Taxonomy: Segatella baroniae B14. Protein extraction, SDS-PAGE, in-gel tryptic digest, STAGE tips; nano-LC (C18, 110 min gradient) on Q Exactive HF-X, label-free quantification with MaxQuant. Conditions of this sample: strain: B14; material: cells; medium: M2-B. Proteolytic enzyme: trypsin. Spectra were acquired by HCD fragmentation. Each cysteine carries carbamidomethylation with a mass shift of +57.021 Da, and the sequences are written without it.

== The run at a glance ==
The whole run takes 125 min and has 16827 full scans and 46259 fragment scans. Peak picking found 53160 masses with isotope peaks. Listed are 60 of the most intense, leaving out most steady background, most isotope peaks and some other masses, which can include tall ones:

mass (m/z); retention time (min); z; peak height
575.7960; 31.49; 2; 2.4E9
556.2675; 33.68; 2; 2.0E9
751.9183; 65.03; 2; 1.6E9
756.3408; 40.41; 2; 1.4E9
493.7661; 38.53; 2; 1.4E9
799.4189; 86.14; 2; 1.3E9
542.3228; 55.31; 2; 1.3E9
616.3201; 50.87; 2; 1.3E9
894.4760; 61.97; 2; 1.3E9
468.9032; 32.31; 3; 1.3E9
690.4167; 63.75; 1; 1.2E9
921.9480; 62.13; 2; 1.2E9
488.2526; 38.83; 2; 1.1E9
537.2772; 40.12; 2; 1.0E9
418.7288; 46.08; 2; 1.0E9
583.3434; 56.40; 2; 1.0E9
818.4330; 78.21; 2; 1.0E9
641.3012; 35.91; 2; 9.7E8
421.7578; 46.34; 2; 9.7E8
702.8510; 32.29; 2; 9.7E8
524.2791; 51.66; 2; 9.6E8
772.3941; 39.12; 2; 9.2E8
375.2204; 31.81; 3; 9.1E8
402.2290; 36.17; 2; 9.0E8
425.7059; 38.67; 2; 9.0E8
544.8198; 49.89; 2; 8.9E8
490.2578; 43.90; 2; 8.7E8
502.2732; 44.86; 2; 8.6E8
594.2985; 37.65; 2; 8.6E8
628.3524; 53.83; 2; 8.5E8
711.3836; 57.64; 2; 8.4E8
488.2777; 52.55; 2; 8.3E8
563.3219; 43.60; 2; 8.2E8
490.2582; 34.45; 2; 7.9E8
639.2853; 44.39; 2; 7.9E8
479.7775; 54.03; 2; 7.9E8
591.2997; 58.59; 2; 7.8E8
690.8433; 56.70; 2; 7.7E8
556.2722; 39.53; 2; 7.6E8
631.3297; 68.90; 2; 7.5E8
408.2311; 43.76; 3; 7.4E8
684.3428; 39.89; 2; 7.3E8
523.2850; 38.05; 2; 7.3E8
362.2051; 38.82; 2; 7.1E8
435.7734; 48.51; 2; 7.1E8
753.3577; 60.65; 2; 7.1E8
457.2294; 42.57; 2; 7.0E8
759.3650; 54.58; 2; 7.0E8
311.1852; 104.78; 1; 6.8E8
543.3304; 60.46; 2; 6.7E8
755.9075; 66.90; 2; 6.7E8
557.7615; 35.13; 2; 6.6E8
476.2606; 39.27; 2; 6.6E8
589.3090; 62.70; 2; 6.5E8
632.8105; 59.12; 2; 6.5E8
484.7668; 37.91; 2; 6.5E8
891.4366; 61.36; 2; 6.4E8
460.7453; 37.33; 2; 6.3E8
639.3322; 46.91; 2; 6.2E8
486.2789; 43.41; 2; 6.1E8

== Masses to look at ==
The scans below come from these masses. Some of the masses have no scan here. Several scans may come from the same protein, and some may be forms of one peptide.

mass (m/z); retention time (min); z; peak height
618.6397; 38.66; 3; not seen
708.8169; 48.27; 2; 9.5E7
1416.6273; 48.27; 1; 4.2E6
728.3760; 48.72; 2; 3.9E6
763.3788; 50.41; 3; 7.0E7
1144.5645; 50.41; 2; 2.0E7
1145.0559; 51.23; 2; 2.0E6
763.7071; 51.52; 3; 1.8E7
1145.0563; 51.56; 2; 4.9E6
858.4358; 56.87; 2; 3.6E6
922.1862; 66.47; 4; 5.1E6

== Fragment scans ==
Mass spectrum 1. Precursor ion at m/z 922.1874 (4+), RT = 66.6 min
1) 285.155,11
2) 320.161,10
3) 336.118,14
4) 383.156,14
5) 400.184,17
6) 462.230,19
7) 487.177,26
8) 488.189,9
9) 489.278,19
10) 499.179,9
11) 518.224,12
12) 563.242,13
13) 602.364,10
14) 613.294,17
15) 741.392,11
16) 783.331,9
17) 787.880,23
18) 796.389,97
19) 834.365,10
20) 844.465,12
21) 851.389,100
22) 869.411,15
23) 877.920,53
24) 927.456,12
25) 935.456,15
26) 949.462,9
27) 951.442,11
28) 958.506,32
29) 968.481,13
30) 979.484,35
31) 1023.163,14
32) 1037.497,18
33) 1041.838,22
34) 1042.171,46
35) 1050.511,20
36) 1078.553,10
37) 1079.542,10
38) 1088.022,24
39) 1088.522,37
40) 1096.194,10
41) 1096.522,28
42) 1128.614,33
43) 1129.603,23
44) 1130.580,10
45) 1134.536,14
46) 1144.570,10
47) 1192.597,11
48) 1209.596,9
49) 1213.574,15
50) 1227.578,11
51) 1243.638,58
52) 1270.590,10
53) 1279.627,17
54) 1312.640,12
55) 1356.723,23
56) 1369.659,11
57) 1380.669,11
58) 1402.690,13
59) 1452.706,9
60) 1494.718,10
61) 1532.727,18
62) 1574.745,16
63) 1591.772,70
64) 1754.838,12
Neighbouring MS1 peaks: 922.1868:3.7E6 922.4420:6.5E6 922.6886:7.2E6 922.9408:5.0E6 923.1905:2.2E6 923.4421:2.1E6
Peaks accounted for: 851.389 = y8, 796.389 = y15^2, 1591.772 = y15, 877.920 = y16^2, 1042.171 = y29^3+i, 1088.522 = y20^2+i, 979.484 = y9, 1096.522 = b20^2, 1088.022 = y20^2, 787.880 = y15-NH3^2, 1041.838 = y29^3, 462.230 = y5, 1037.497 = y19^2, 1279.627 = y12, 613.294 = PNTSNV internal, 400.184 = b4, 1574.745 = y15-NH3, 935.456 = y26^3, 869.411 = y16-NH3^2, 336.118 = DYG internal, 383.156 = b4-NH3, 1134.536 = y31^3, 563.242 = b5, 968.481 = y27^3, 1754.838 = y16, 927.456 = y17^2, 285.155 = b3, 1380.669 = y13, 1192.597 = y11, 1494.718 = y14, 834.365 = y8-NH3, 1078.553 = y10, 1144.570 = y21^2, 1096.194 = y30^3, 320.161 = GYV internal, 499.179 = DYGY internal, 783.331 = b7
Proposed sequence: GNIDYGYVSDADKITGYVYPNTSNVKPYESGNGK
Probability: 0.99
From: Uncharacterized protein (PBR_0667, D8DZR0, Segatella baroniae)
Further peaks fit a co-eluting peptide: DQNEIDGLNNQINSLR [z=2] - 487.177 = b4, 489.278 = y4, 602.364 = y5, 844.465 = y7, 958.506 = y8, 1128.614 = y10, 1243.638 = y11, 1356.723 = y12

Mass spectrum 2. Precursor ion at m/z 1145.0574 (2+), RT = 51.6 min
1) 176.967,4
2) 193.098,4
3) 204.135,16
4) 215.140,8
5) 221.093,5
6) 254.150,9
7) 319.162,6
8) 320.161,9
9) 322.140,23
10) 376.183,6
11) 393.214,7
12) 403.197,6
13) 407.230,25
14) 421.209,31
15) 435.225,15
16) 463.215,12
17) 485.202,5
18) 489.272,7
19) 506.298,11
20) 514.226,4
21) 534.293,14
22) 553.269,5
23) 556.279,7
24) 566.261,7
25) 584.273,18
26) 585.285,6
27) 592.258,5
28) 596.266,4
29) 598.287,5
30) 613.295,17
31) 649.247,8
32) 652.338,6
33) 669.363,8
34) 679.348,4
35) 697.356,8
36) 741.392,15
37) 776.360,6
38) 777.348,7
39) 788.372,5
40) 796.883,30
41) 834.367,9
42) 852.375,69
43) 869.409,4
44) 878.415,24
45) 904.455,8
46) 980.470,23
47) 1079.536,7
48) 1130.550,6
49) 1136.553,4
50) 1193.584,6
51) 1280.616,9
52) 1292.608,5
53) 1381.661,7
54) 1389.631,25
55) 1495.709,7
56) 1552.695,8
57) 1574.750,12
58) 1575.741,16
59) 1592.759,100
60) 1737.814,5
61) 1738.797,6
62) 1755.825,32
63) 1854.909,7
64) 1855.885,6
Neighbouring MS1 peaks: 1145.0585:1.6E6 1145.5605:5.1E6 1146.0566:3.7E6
Peaks accounted for: 1592.759 = y15, 852.375 = y8, 1755.825 = y16, 421.209 = TGYV internal, 796.883 = y15^2, 407.230 = a4, 878.415 = y16^2, 322.140 = TGY internal, 980.470 = y9, 613.295 = PNTSNV internal, 1575.741 = y15-NH3, 204.135 = y2, 435.225 = b4, 534.293 = b5, 1574.750 = y15-H2O, 463.215 = y5, 506.298 = a5, 1280.616 = y12, 320.161 = GYV internal, 254.150 = b3-H2O, 834.367 = y8-H2O, 649.247 = PYESGN[Deamidated] internal, 697.356 = b6, 669.363 = a6, 215.140 = b2, 1079.536 = y10, 1495.709 = y14, 1381.661 = y13, 1193.584 = y11, 376.183 = y4, 1738.797 = y16-NH3, 319.162 = y3, 592.258 = y6, 1292.608 = b12-NH3, 221.093 = GY internal, 788.372 = y15-NH3^2, 1737.814 = y16-H2O, 193.098 = GY-CO internal, 679.348 = b6-H2O, 514.226 = PNTSN internal, 869.409 = y16-H2O^2, 1136.553 = prec-NH3^2
Proposed sequence: ITGYVYPNTSNVKPYESGN[Deamidated]GK
Probability: 0.99
From: Uncharacterized protein (PBR_0667, D8DZR0, Segatella baroniae)

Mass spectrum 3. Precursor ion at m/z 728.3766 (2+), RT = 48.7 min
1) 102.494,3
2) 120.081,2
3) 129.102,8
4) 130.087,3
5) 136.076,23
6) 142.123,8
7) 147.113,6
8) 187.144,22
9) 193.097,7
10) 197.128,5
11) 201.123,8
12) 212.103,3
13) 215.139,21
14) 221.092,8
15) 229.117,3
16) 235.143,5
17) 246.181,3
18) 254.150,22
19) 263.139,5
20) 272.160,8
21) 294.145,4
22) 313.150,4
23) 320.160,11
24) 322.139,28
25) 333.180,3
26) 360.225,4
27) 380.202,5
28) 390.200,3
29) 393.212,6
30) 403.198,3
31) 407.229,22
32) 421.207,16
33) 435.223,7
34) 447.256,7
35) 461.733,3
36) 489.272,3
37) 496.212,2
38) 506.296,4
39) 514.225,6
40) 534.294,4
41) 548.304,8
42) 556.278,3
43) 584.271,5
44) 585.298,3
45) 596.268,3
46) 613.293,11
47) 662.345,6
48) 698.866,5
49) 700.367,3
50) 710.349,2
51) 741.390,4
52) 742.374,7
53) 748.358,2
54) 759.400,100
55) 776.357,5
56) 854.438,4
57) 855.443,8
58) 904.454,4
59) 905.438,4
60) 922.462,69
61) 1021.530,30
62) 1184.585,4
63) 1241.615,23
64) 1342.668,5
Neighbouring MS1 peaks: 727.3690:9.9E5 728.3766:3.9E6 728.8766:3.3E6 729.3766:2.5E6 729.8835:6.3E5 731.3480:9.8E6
Relative to scan 2, the neutral mass is about 833.36 Da lighter. Recurring here: that scan's b2, b4 and b5. Moved by the same mass: scan 2's y9 to 147.113 (y1 here), y10 to 246.181 (y2 here), y11 to 360.225 (y3 here), y12 to 447.256 (y4 here), y13 to 548.304 (y5 here).
Peaks accounted for: 759.400 = y7, 922.462 = y8, 1021.530 = y9, 322.139 = TGY internal, 136.076 = Imm-Y, 1241.615 = y11, 254.150 = b3-H2O, 407.229 = a4, 187.144 = a2, 215.139 = b2, 421.207 = TGYV internal, 613.293 = PNTSNV internal, 320.160 = GYV internal, 129.102 = y1-H2O, 221.092 = GY internal, 548.304 = y5, 272.160 = b3, 742.374 = y7-NH3, 447.256 = y4, 435.223 = b4, 193.097 = GY-CO internal, 147.113 = y1, 662.345 = y6, 514.225 = PNTSN internal, 1342.668 = y12, 197.128 = b2-H2O, 380.202 = y7^2, 263.139 = YV internal, 235.143 = YV-CO internal, 905.438 = y8-NH3, 506.296 = a5, 313.150 = PNT internal, 741.390 = y7-H2O, 1184.585 = y10, 904.454 = y8-H2O, 360.225 = y3, 534.294 = b5, 461.733 = y8^2, 130.087 = y1-NH3, 212.103 = PN internal, 246.181 = y2
Proposed sequence: ITGYVYPNTSNVK
Probability: 0.99
From: Uncharacterized protein (PBR_0667, D8DZR0, Segatella baroniae)

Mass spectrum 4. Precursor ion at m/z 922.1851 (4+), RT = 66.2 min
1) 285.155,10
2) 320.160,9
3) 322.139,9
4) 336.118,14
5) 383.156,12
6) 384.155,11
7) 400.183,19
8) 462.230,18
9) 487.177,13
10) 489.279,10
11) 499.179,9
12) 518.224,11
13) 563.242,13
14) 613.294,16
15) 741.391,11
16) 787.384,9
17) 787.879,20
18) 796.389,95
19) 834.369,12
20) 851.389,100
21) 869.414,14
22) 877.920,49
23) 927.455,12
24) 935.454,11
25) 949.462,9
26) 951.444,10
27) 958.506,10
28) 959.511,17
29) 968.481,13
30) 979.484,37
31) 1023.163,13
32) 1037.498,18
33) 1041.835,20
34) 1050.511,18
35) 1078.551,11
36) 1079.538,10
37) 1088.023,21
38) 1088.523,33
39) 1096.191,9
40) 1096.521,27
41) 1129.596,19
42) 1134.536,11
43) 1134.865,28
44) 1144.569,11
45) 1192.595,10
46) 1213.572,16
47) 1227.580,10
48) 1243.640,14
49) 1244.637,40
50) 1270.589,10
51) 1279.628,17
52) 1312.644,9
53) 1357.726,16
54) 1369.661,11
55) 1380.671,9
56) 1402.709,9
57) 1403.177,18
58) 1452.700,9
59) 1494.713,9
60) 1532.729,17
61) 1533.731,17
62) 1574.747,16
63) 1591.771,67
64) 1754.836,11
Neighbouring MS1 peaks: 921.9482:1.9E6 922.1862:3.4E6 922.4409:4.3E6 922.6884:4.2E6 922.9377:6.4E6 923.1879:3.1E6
Same precursor as scan 1 and at about the same time. The peaks in common include that scan's y19^2, y20^2, y21^2, y26^3, y27^3, y29^3, y30^3 and y31^3.
Peaks accounted for: 851.389 = y8, 796.389 = y15^2, 1591.771 = y15, 877.920 = y16^2, 979.484 = y9, 1088.523 = y20^2+i, 1134.865 = y31^3+i, 1096.521 = b20^2, 1088.023 = y20^2, 1041.835 = y29^3, 787.879 = y15-NH3^2, 400.183 = b4, 462.230 = y5, 1037.498 = y19^2, 1533.731 = y28^2, 1279.628 = y12, 1574.747 = y15-NH3, 613.294 = PNTSNV internal, 336.118 = DYG internal, 869.414 = y16-NH3^2, 563.242 = b5, 968.481 = y27^3, 383.156 = b4-NH3, 927.455 = y17^2, 834.369 = y8-NH3, 1754.836 = y16, 384.155 = YGY internal, 1078.551 = y10, 1134.536 = y31^3, 1144.569 = y21^2, 935.454 = y26^3, 1192.595 = y11, 285.155 = b3, 1380.671 = y13, 320.160 = GYV internal, 1494.713 = y14, 499.179 = DYGY internal, 787.384 = y15-H2O^2, 1096.191 = y30^3, 322.139 = TGY internal
Proposed sequence: GNIDYGYVSDADKITGYVYPNTSNVKPYESGNGK
Probability: 0.99
From: Uncharacterized protein (PBR_0667, D8DZR0, Segatella baroniae)

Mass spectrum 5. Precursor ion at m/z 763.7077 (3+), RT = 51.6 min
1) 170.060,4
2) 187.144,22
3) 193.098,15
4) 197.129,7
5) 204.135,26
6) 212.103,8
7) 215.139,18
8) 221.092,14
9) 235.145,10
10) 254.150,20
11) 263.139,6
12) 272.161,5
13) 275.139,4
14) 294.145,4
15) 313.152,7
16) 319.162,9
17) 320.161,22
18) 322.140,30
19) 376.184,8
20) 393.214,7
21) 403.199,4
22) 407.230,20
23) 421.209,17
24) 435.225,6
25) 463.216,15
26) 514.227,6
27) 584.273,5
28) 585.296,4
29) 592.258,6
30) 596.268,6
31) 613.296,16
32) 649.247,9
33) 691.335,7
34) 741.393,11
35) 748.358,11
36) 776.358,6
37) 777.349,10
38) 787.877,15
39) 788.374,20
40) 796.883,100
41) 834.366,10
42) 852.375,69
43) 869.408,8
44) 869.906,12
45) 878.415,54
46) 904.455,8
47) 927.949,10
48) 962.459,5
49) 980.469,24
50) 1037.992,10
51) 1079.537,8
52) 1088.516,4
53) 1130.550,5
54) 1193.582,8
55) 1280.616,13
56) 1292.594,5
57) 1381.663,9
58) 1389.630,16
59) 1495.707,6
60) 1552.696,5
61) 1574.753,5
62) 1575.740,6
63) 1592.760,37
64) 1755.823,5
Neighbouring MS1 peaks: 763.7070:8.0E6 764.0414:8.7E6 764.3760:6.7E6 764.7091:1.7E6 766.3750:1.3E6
The same neutral mass as scan 2, at another charge and at about the same time. The peaks in common include that scan's y11, y12, y13, y14, y15, y15^2, y16 and y16^2.
Peaks accounted for: 796.883 = y15^2, 852.375 = y8, 878.415 = y16^2, 1592.760 = y15, 322.140 = TGY internal, 204.135 = y2, 980.469 = y9, 187.144 = a2, 320.161 = GYV internal, 254.150 = b3-H2O, 407.230 = a4, 788.374 = y15-NH3^2, 215.139 = b2, 421.209 = TGYV internal, 613.296 = PNTSNV internal, 463.216 = y5, 787.877 = y15-H2O^2, 193.098 = GY-CO internal, 221.092 = GY internal, 1280.616 = y12, 869.906 = y16-NH3^2, 748.358 = y14^2, 834.366 = y8-H2O, 235.145 = YV-CO internal, 1037.992 = y19^2, 927.949 = y17^2, 319.162 = y3, 1381.663 = y13, 649.247 = PYESGN[Deamidated] internal, 376.184 = y4, 869.408 = y16-H2O^2, 1079.537 = y10, 212.103 = PN internal, 1193.582 = y11, 313.152 = PNT internal, 197.129 = b2-H2O, 691.335 = y13^2, 435.225 = b4, 1495.707 = y14, 1575.740 = y15-NH3, 514.227 = PNTSN internal, 592.258 = y6, 263.139 = YV internal, 1574.753 = y15-H2O, 272.161 = b3, 962.459 = y9-H2O, 1755.823 = y16, 1088.516 = y20^2
Proposed sequence: ITGYVYPNTSNVKPYESGN[Deamidated]GK
Probability: 0.99
From: Uncharacterized protein (PBR_0667, D8DZR0, Segatella baroniae)

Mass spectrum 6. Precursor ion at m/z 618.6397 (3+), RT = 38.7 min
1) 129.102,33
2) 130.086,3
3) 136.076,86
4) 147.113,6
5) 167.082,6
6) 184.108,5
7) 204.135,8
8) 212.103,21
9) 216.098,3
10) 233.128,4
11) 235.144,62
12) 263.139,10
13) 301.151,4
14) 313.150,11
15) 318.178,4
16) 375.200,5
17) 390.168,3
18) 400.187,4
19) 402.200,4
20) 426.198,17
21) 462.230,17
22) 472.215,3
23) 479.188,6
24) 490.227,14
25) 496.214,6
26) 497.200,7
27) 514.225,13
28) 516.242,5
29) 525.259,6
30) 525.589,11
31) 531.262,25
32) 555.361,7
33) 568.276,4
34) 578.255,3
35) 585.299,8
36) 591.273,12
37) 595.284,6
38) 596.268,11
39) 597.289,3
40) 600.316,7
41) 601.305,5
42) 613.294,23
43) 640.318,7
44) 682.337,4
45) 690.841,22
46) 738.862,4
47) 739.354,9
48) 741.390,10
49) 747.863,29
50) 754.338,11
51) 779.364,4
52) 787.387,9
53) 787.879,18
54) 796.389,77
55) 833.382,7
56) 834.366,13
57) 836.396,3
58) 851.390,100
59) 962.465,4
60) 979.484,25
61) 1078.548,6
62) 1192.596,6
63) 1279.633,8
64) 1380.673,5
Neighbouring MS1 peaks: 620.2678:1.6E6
Compared with scan 4, this peptide measures about 1831.81 Da lighter. Recurring here: scan 4's y5, y8, y9, y10, y11, y12, y13 and y15^2.
Peaks accounted for: 851.390 = y8, 136.076 = Imm-Y, 796.389 = y15^2, 235.144 = a2, 129.102 = y1-H2O, 747.863 = y14^2, 531.262 = y10-NH3^2, 979.484 = y9, 613.294 = PNTSNV internal, 690.841 = y13^2, 212.103 = PN internal, 787.879 = y15-NH3^2, 462.230 = y5, 426.198 = y8^2, 834.366 = y8-NH3, 514.225 = PNTSN internal, 591.273 = y6, 313.150 = PNT internal, 754.338 = y7, 263.139 = b2, 787.387 = y15-H2O^2, 739.354 = y14-NH3^2, 204.135 = y2, 1279.633 = y12, 640.318 = y12^2, 833.382 = y8-H2O, 147.113 = y1, 1078.548 = y10, 1192.596 = y11, 375.200 = y4, 184.108 = PN-CO internal, 1380.673 = y13, 402.200 = TSNV internal, 738.862 = y14-H2O^2, 962.465 = y9-NH3, 301.151 = y3-NH3, 318.178 = y3, 130.086 = y1-NH3, 216.098 = NT internal, 390.168 = PYE internal
Proposed sequence: VYPNTSNVKPYESGNGK
Probability: 0.99
From: Uncharacterized protein (PBR_0667, D8DZR0, Segatella baroniae)

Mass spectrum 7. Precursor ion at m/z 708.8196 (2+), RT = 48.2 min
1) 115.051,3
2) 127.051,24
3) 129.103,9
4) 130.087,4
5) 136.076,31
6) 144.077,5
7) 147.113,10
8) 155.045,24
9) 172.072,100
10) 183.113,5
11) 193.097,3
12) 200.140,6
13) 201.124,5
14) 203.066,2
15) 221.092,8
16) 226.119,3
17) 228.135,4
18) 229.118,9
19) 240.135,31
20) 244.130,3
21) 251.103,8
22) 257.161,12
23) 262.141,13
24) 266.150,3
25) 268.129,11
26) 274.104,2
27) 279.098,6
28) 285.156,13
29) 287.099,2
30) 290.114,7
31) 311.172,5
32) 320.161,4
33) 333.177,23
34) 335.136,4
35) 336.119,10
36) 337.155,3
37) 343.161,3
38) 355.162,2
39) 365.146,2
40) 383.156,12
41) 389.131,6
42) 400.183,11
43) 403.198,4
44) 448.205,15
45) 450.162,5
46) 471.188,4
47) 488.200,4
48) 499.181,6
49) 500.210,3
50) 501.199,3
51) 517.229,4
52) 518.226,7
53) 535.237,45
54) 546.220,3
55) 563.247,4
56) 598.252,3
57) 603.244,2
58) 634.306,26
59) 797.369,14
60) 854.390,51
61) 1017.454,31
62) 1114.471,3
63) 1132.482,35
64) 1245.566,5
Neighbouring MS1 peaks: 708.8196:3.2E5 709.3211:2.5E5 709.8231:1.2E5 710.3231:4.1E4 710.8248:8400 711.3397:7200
Relative to scan 4, this peptide measures about 2269.09 Da lighter. Recurring here: that scan's b3, b4 and b5.
Peaks accounted for: 172.072 = b2, 854.390 = y8, 535.237 = y5, 1132.482 = y10, 136.076 = Imm-Y, 1017.454 = y9, 634.306 = y6, 155.045 = b2-NH3, 333.177 = y3, 448.205 = y4, 797.369 = y7, 285.156 = b3, 262.141 = y2, 383.156 = b4-NH3, 257.161 = a3, 268.129 = b3-NH3, 400.183 = b4, 147.113 = y1, 336.119 = DYG internal, 129.103 = y1-H2O, 229.118 = ID internal, 221.092 = YG internal, 251.103 = DY-CO internal, 389.131 = SDAD internal, 279.098 = DY internal, 200.140 = NI-CO internal, 499.181 = DYGY internal, 201.124 = ID-CO internal, 144.077 = a2, 1245.566 = y11, 320.161 = GYV internal, 130.087 = y1-NH3, 517.229 = y5-H2O, 228.135 = NI internal, 563.247 = b5, 546.220 = b5-NH3, 193.097 = YG-CO internal, 343.161 = NID internal, 244.130 = y2-H2O, 1114.471 = y10-H2O, 203.066 = SD internal, 274.104 = SDA internal, 603.244 = b6-NH3
Proposed sequence: GNIDYGYVSDADK
Probability: 0.99
From: Uncharacterized protein (PBR_0667, D8DZR0, Segatella baroniae)

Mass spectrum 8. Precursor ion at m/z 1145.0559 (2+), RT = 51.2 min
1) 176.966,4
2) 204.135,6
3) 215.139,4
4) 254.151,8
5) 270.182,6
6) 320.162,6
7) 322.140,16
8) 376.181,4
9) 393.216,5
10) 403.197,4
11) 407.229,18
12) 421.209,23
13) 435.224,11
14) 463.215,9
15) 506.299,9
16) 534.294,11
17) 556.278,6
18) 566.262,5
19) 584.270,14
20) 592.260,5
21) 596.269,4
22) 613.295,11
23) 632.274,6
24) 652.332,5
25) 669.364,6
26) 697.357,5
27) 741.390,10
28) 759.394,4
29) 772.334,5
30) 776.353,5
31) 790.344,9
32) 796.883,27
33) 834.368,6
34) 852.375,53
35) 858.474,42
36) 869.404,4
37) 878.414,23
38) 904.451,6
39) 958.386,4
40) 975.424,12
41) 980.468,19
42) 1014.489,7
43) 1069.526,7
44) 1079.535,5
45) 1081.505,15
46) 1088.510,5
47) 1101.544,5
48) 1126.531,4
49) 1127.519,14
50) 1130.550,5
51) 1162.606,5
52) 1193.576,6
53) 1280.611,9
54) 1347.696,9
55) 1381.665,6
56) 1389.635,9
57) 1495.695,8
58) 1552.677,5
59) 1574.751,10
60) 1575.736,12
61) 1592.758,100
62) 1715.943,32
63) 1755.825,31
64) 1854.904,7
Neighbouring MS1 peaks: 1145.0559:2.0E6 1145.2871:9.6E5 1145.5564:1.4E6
The same precursor as scan 2 and at about the same time. Recurring here: that scan's y11, y12, y13, y14, y15, y15^2, y16 and y16^2.
Peaks accounted for: 1592.758 = y15, 852.375 = y8, 1755.825 = y16, 796.883 = y15^2, 421.209 = TGYV internal, 878.414 = y16^2, 980.468 = y9, 407.229 = a4, 322.140 = TGY internal, 1575.736 = y15-NH3, 435.224 = b4, 534.294 = b5, 613.295 = PNTSNV internal, 1574.751 = y15-H2O, 463.215 = y5, 506.299 = a5, 1280.611 = y12, 254.151 = b3-H2O, 1495.695 = y14, 1854.904 = y17, 1193.576 = y11, 669.364 = a6, 320.162 = GYV internal, 1381.665 = y13, 204.135 = y2, 834.368 = y8-H2O, 1088.510 = y20^2, 697.357 = b6, 1079.535 = y10, 592.260 = y6, 215.139 = b2, 759.394 = b14-NH3^2, 376.181 = y4, 869.404 = y16-H2O^2
Proposed sequence: ITGYVYPNTSNVKPYESGN[Deamidated]GK
Probability: 0.90
From: Uncharacterized protein (PBR_0667, D8DZR0, Segatella baroniae)

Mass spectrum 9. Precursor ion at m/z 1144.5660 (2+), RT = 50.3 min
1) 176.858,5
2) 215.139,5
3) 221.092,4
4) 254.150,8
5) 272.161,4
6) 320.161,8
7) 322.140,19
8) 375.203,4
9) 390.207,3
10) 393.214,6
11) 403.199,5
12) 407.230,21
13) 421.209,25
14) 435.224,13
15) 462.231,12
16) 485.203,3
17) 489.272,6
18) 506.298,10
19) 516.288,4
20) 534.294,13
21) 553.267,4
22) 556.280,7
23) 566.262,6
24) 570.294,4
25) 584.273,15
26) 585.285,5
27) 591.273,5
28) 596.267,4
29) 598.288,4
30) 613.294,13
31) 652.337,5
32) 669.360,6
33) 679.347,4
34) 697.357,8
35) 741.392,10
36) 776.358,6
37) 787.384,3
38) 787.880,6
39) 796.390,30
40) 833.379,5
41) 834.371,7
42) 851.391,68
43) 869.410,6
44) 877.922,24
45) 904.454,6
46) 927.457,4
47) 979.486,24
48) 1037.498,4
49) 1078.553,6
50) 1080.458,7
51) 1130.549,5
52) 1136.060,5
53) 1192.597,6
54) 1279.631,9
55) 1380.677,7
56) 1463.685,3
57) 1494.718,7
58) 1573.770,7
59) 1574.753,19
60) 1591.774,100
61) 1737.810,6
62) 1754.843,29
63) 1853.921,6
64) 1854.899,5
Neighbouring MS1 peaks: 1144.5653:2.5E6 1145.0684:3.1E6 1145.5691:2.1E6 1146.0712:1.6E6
Relative to scan 8, this peptide measures about 0.98 Da lighter. Recurring here: that scan's b2, b4, b5 and b6. Moved by the same mass: that scan's y4 to 375.203, y5 to 462.231, y6 to 591.273, y8 to 851.391, y9 to 979.486.
Peaks accounted for: 1591.774 = y15, 851.391 = y8, 796.390 = y15^2, 1754.843 = y16, 421.209 = TGYV internal, 877.922 = y16^2, 979.486 = y9, 407.230 = a4, 1574.753 = y15-NH3, 322.140 = TGY internal, 534.294 = b5, 435.224 = b4, 613.294 = PNTSNV internal, 462.231 = y5, 506.298 = a5, 1279.631 = y12, 697.357 = b6, 320.161 = GYV internal, 254.150 = b3-H2O, 1573.770 = y15-H2O, 1380.677 = y13, 1494.718 = y14, 834.371 = y8-NH3, 787.880 = y15-NH3^2, 869.410 = y16-NH3^2, 1853.921 = y17, 669.360 = a6, 1192.597 = y11, 1737.810 = y16-NH3, 1078.553 = y10, 215.139 = b2, 1136.060 = prec-NH3^2, 591.273 = y6, 833.379 = y8-H2O, 375.203 = y4, 272.161 = b3, 1037.498 = y19^2, 679.347 = b6-H2O, 927.457 = y17^2, 516.288 = b5-H2O, 221.092 = GY internal, 787.384 = y15-H2O^2
Proposed sequence: ITGYVYPNTSNVKPYESGNGK
Probability: 0.99
From: Uncharacterized protein (PBR_0667, D8DZR0, Segatella baroniae)

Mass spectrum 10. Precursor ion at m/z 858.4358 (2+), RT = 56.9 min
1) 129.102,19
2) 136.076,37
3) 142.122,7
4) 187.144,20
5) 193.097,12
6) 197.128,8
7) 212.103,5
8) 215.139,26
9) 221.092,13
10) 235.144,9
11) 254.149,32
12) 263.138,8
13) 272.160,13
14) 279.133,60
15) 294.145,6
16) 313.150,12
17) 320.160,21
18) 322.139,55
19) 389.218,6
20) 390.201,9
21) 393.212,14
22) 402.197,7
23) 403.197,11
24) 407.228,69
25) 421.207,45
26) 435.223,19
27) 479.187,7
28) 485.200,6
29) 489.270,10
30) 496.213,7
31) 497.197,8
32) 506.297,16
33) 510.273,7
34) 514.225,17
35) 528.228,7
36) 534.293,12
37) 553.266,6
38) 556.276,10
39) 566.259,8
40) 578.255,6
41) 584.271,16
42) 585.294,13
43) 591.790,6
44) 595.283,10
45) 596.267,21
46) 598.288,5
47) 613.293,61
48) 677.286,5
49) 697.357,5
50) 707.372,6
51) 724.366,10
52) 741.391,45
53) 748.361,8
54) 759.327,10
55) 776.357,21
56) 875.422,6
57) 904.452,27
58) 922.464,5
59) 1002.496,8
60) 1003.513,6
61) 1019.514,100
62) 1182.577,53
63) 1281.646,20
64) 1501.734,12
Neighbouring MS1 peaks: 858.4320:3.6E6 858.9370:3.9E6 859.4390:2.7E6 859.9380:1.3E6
Compared with scan 3, this peptide measures about 260.12 Da heavier. The peaks in common include scan 3's b2, b3, b4 and b5. Shifted by that mass: scan 3's y1 to 407.228 (y3 here), y2 to 506.297 (y4 here), y4 to 707.372 (y6 here), y6 to 922.464 (y8 here), y7 to 1019.514 (y9 here).
Peaks accounted for: 1019.514 = y9, 407.228 = y3, 613.293 = PNTSNV internal, 279.133 = y2, 322.139 = TGY internal, 1182.577 = y10, 421.207 = TGYV internal, 136.076 = Imm-Y, 254.149 = b3-H2O, 904.452 = y8-H2O, 215.139 = b2, 320.160 = GYV internal, 1281.646 = y11, 187.144 = a2, 435.223 = b4, 514.225 = PNTSN internal, 506.297 = y4, 272.160 = b3, 221.092 = GY internal, 534.293 = b5, 193.097 = GY-CO internal, 1501.734 = y13, 313.150 = PNT internal, 489.270 = y4-NH3, 235.144 = YV-CO internal, 390.201 = y3-NH3, 1002.496 = y9-NH3, 263.138 = YV internal, 197.128 = b2-H2O, 402.197 = TSNV internal, 389.218 = y3-H2O, 707.372 = y6, 591.790 = y10^2, 922.464 = y8, 697.357 = b6, 212.103 = PN internal
Proposed sequence: ITGYVYPNTSNVKPY
Probability: 0.99
From: Uncharacterized protein (PBR_0667, D8DZR0, Segatella baroniae)

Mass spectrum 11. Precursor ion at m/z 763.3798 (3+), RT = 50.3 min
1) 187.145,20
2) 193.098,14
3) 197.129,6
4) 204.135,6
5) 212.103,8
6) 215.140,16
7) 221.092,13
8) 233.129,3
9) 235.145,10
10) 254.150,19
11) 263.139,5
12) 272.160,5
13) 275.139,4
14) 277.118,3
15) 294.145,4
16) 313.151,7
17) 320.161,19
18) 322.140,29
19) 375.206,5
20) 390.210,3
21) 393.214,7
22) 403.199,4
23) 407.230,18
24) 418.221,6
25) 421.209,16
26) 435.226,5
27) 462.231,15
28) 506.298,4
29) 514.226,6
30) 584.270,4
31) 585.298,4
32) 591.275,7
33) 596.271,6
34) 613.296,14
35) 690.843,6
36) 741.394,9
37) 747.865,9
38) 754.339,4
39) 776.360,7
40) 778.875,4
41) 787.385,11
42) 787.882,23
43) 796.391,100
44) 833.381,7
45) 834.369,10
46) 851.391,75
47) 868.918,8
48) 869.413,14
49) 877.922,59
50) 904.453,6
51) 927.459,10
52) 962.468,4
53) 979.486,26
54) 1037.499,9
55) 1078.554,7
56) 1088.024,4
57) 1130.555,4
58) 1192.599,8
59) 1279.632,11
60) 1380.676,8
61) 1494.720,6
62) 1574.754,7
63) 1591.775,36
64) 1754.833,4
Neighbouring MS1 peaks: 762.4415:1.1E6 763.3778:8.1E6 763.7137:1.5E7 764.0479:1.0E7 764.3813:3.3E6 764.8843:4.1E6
Same neutral mass as scan 9, at another charge and at about the same time. The peaks in common include that scan's y13, y14, y15, y15^2, y16, y16^2, y17^2 and y19^2.
Peaks accounted for: 796.391 = y15^2, 851.391 = y8, 877.922 = y16^2, 1591.775 = y15, 322.140 = TGY internal, 979.486 = y9, 787.882 = y15-NH3^2, 187.145 = a2, 254.150 = b3-H2O, 320.161 = GYV internal, 407.230 = a4, 215.140 = b2, 421.209 = TGYV internal, 462.231 = y5, 613.296 = PNTSNV internal, 193.098 = GY-CO internal, 869.413 = y16-NH3^2, 221.092 = GY internal, 787.385 = y15-H2O^2, 1279.632 = y12, 235.145 = YV-CO internal, 927.459 = y17^2, 834.369 = y8-NH3, 747.865 = y14^2, 1037.499 = y19^2, 1192.599 = y11, 868.918 = y16-H2O^2, 212.103 = PN internal, 1380.676 = y13, 313.151 = PNT internal, 833.381 = y8-H2O, 1078.554 = y10, 1574.754 = y15-NH3, 591.275 = y6, 1494.720 = y14, 690.843 = y13^2, 204.135 = y2, 197.129 = b2-H2O, 514.226 = PNTSN internal, 435.226 = b4, 272.160 = b3, 263.139 = YV internal, 1754.833 = y16, 754.339 = y7, 1088.024 = y20^2, 962.468 = y9-NH3
Proposed sequence: ITGYVYPNTSNVKPYESGNGK
Probability: 0.99
From: Uncharacterized protein (PBR_0667, D8DZR0, Segatella baroniae)

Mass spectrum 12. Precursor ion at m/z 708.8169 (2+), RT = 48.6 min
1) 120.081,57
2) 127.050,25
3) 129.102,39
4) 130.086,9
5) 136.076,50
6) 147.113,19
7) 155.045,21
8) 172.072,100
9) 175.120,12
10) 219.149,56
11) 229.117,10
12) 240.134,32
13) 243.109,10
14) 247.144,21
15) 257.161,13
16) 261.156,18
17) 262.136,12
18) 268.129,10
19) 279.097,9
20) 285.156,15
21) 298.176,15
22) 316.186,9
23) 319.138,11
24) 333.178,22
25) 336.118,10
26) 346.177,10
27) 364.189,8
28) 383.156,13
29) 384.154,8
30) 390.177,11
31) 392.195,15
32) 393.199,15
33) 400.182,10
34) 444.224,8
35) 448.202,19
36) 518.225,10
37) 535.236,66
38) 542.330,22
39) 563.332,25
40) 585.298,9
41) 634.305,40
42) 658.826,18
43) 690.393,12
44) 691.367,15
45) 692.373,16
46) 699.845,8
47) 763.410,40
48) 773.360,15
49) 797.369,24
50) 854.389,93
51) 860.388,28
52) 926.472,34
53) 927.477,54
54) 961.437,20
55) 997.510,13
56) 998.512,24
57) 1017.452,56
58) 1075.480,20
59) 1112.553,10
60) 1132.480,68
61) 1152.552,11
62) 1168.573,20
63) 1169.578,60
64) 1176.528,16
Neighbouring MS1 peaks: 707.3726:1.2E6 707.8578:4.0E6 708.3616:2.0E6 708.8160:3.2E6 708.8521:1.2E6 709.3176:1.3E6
Same precursor as scan 7 and at about the same time. Shared peaks include scan 7's y3, y4, y5, y6, y7, y8, y9 and y10.
Peaks accounted for: 172.072 = b2, 854.389 = y8, 1132.480 = y10, 535.236 = y5, 1017.452 = y9, 136.076 = Imm-Y, 634.305 = y6, 129.102 = y1-H2O, 797.369 = y7, 333.178 = y3, 155.045 = b2-NH3, 147.113 = y1, 448.202 = y4, 285.156 = b3, 383.156 = b4-NH3, 257.161 = a3, 336.118 = DYG internal, 229.117 = ID internal, 268.129 = b3-NH3, 400.182 = b4, 130.086 = y1-NH3, 279.097 = DY internal, 384.154 = YGY internal
Proposed sequence: GNIDYGYVSDADK
Probability: 0.99
From: Uncharacterized protein (PBR_0667, D8DZR0, Segatella baroniae)
Further peaks fit a co-eluting peptide: VFGNAYAEYRPK [z=2] - 247.144 = b2, 563.332 = y4, 692.373 = y5, 763.410 = y6, 926.472 = y7, 997.510 = y8, 1168.573 = y10

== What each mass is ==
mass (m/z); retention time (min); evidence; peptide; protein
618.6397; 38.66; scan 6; VYPNTSNVKPYESGNGK; Uncharacterized protein (D8DZR0)
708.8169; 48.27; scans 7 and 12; GNIDYGYVSDADK; Uncharacterized protein (D8DZR0)
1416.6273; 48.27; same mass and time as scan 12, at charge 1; GNIDYGYVSDADK; Uncharacterized protein (D8DZR0)
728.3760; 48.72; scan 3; ITGYVYPNTSNVK; Uncharacterized protein (D8DZR0)
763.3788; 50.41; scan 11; ITGYVYPNTSNVKPYESGNGK; Uncharacterized protein (D8DZR0)
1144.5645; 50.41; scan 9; ITGYVYPNTSNVKPYESGNGK; Uncharacterized protein (D8DZR0)
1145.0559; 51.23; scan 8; ITGYVYPNTSNVKPYESGN[Deamidated]GK; Uncharacterized protein (D8DZR0)
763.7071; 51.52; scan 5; ITGYVYPNTSNVKPYESGN[Deamidated]GK; Uncharacterized protein (D8DZR0)
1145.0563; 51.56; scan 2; ITGYVYPNTSNVKPYESGN[Deamidated]GK; Uncharacterized protein (D8DZR0)
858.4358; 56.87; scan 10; ITGYVYPNTSNVKPY; Uncharacterized protein (D8DZR0)
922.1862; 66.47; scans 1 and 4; GNIDYGYVSDADKITGYVYPNTSNVKPYESGNGK; Uncharacterized protein (D8DZR0)

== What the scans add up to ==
- Scans 1, 2, 3, 4, 5, 6, 7, 8, 9, 10, 11 and 12: 6 peptides of Uncharacterized protein (PBR_0667, D8DZR0, Segatella baroniae). These scans cover residues 301-334 of its 435 residues.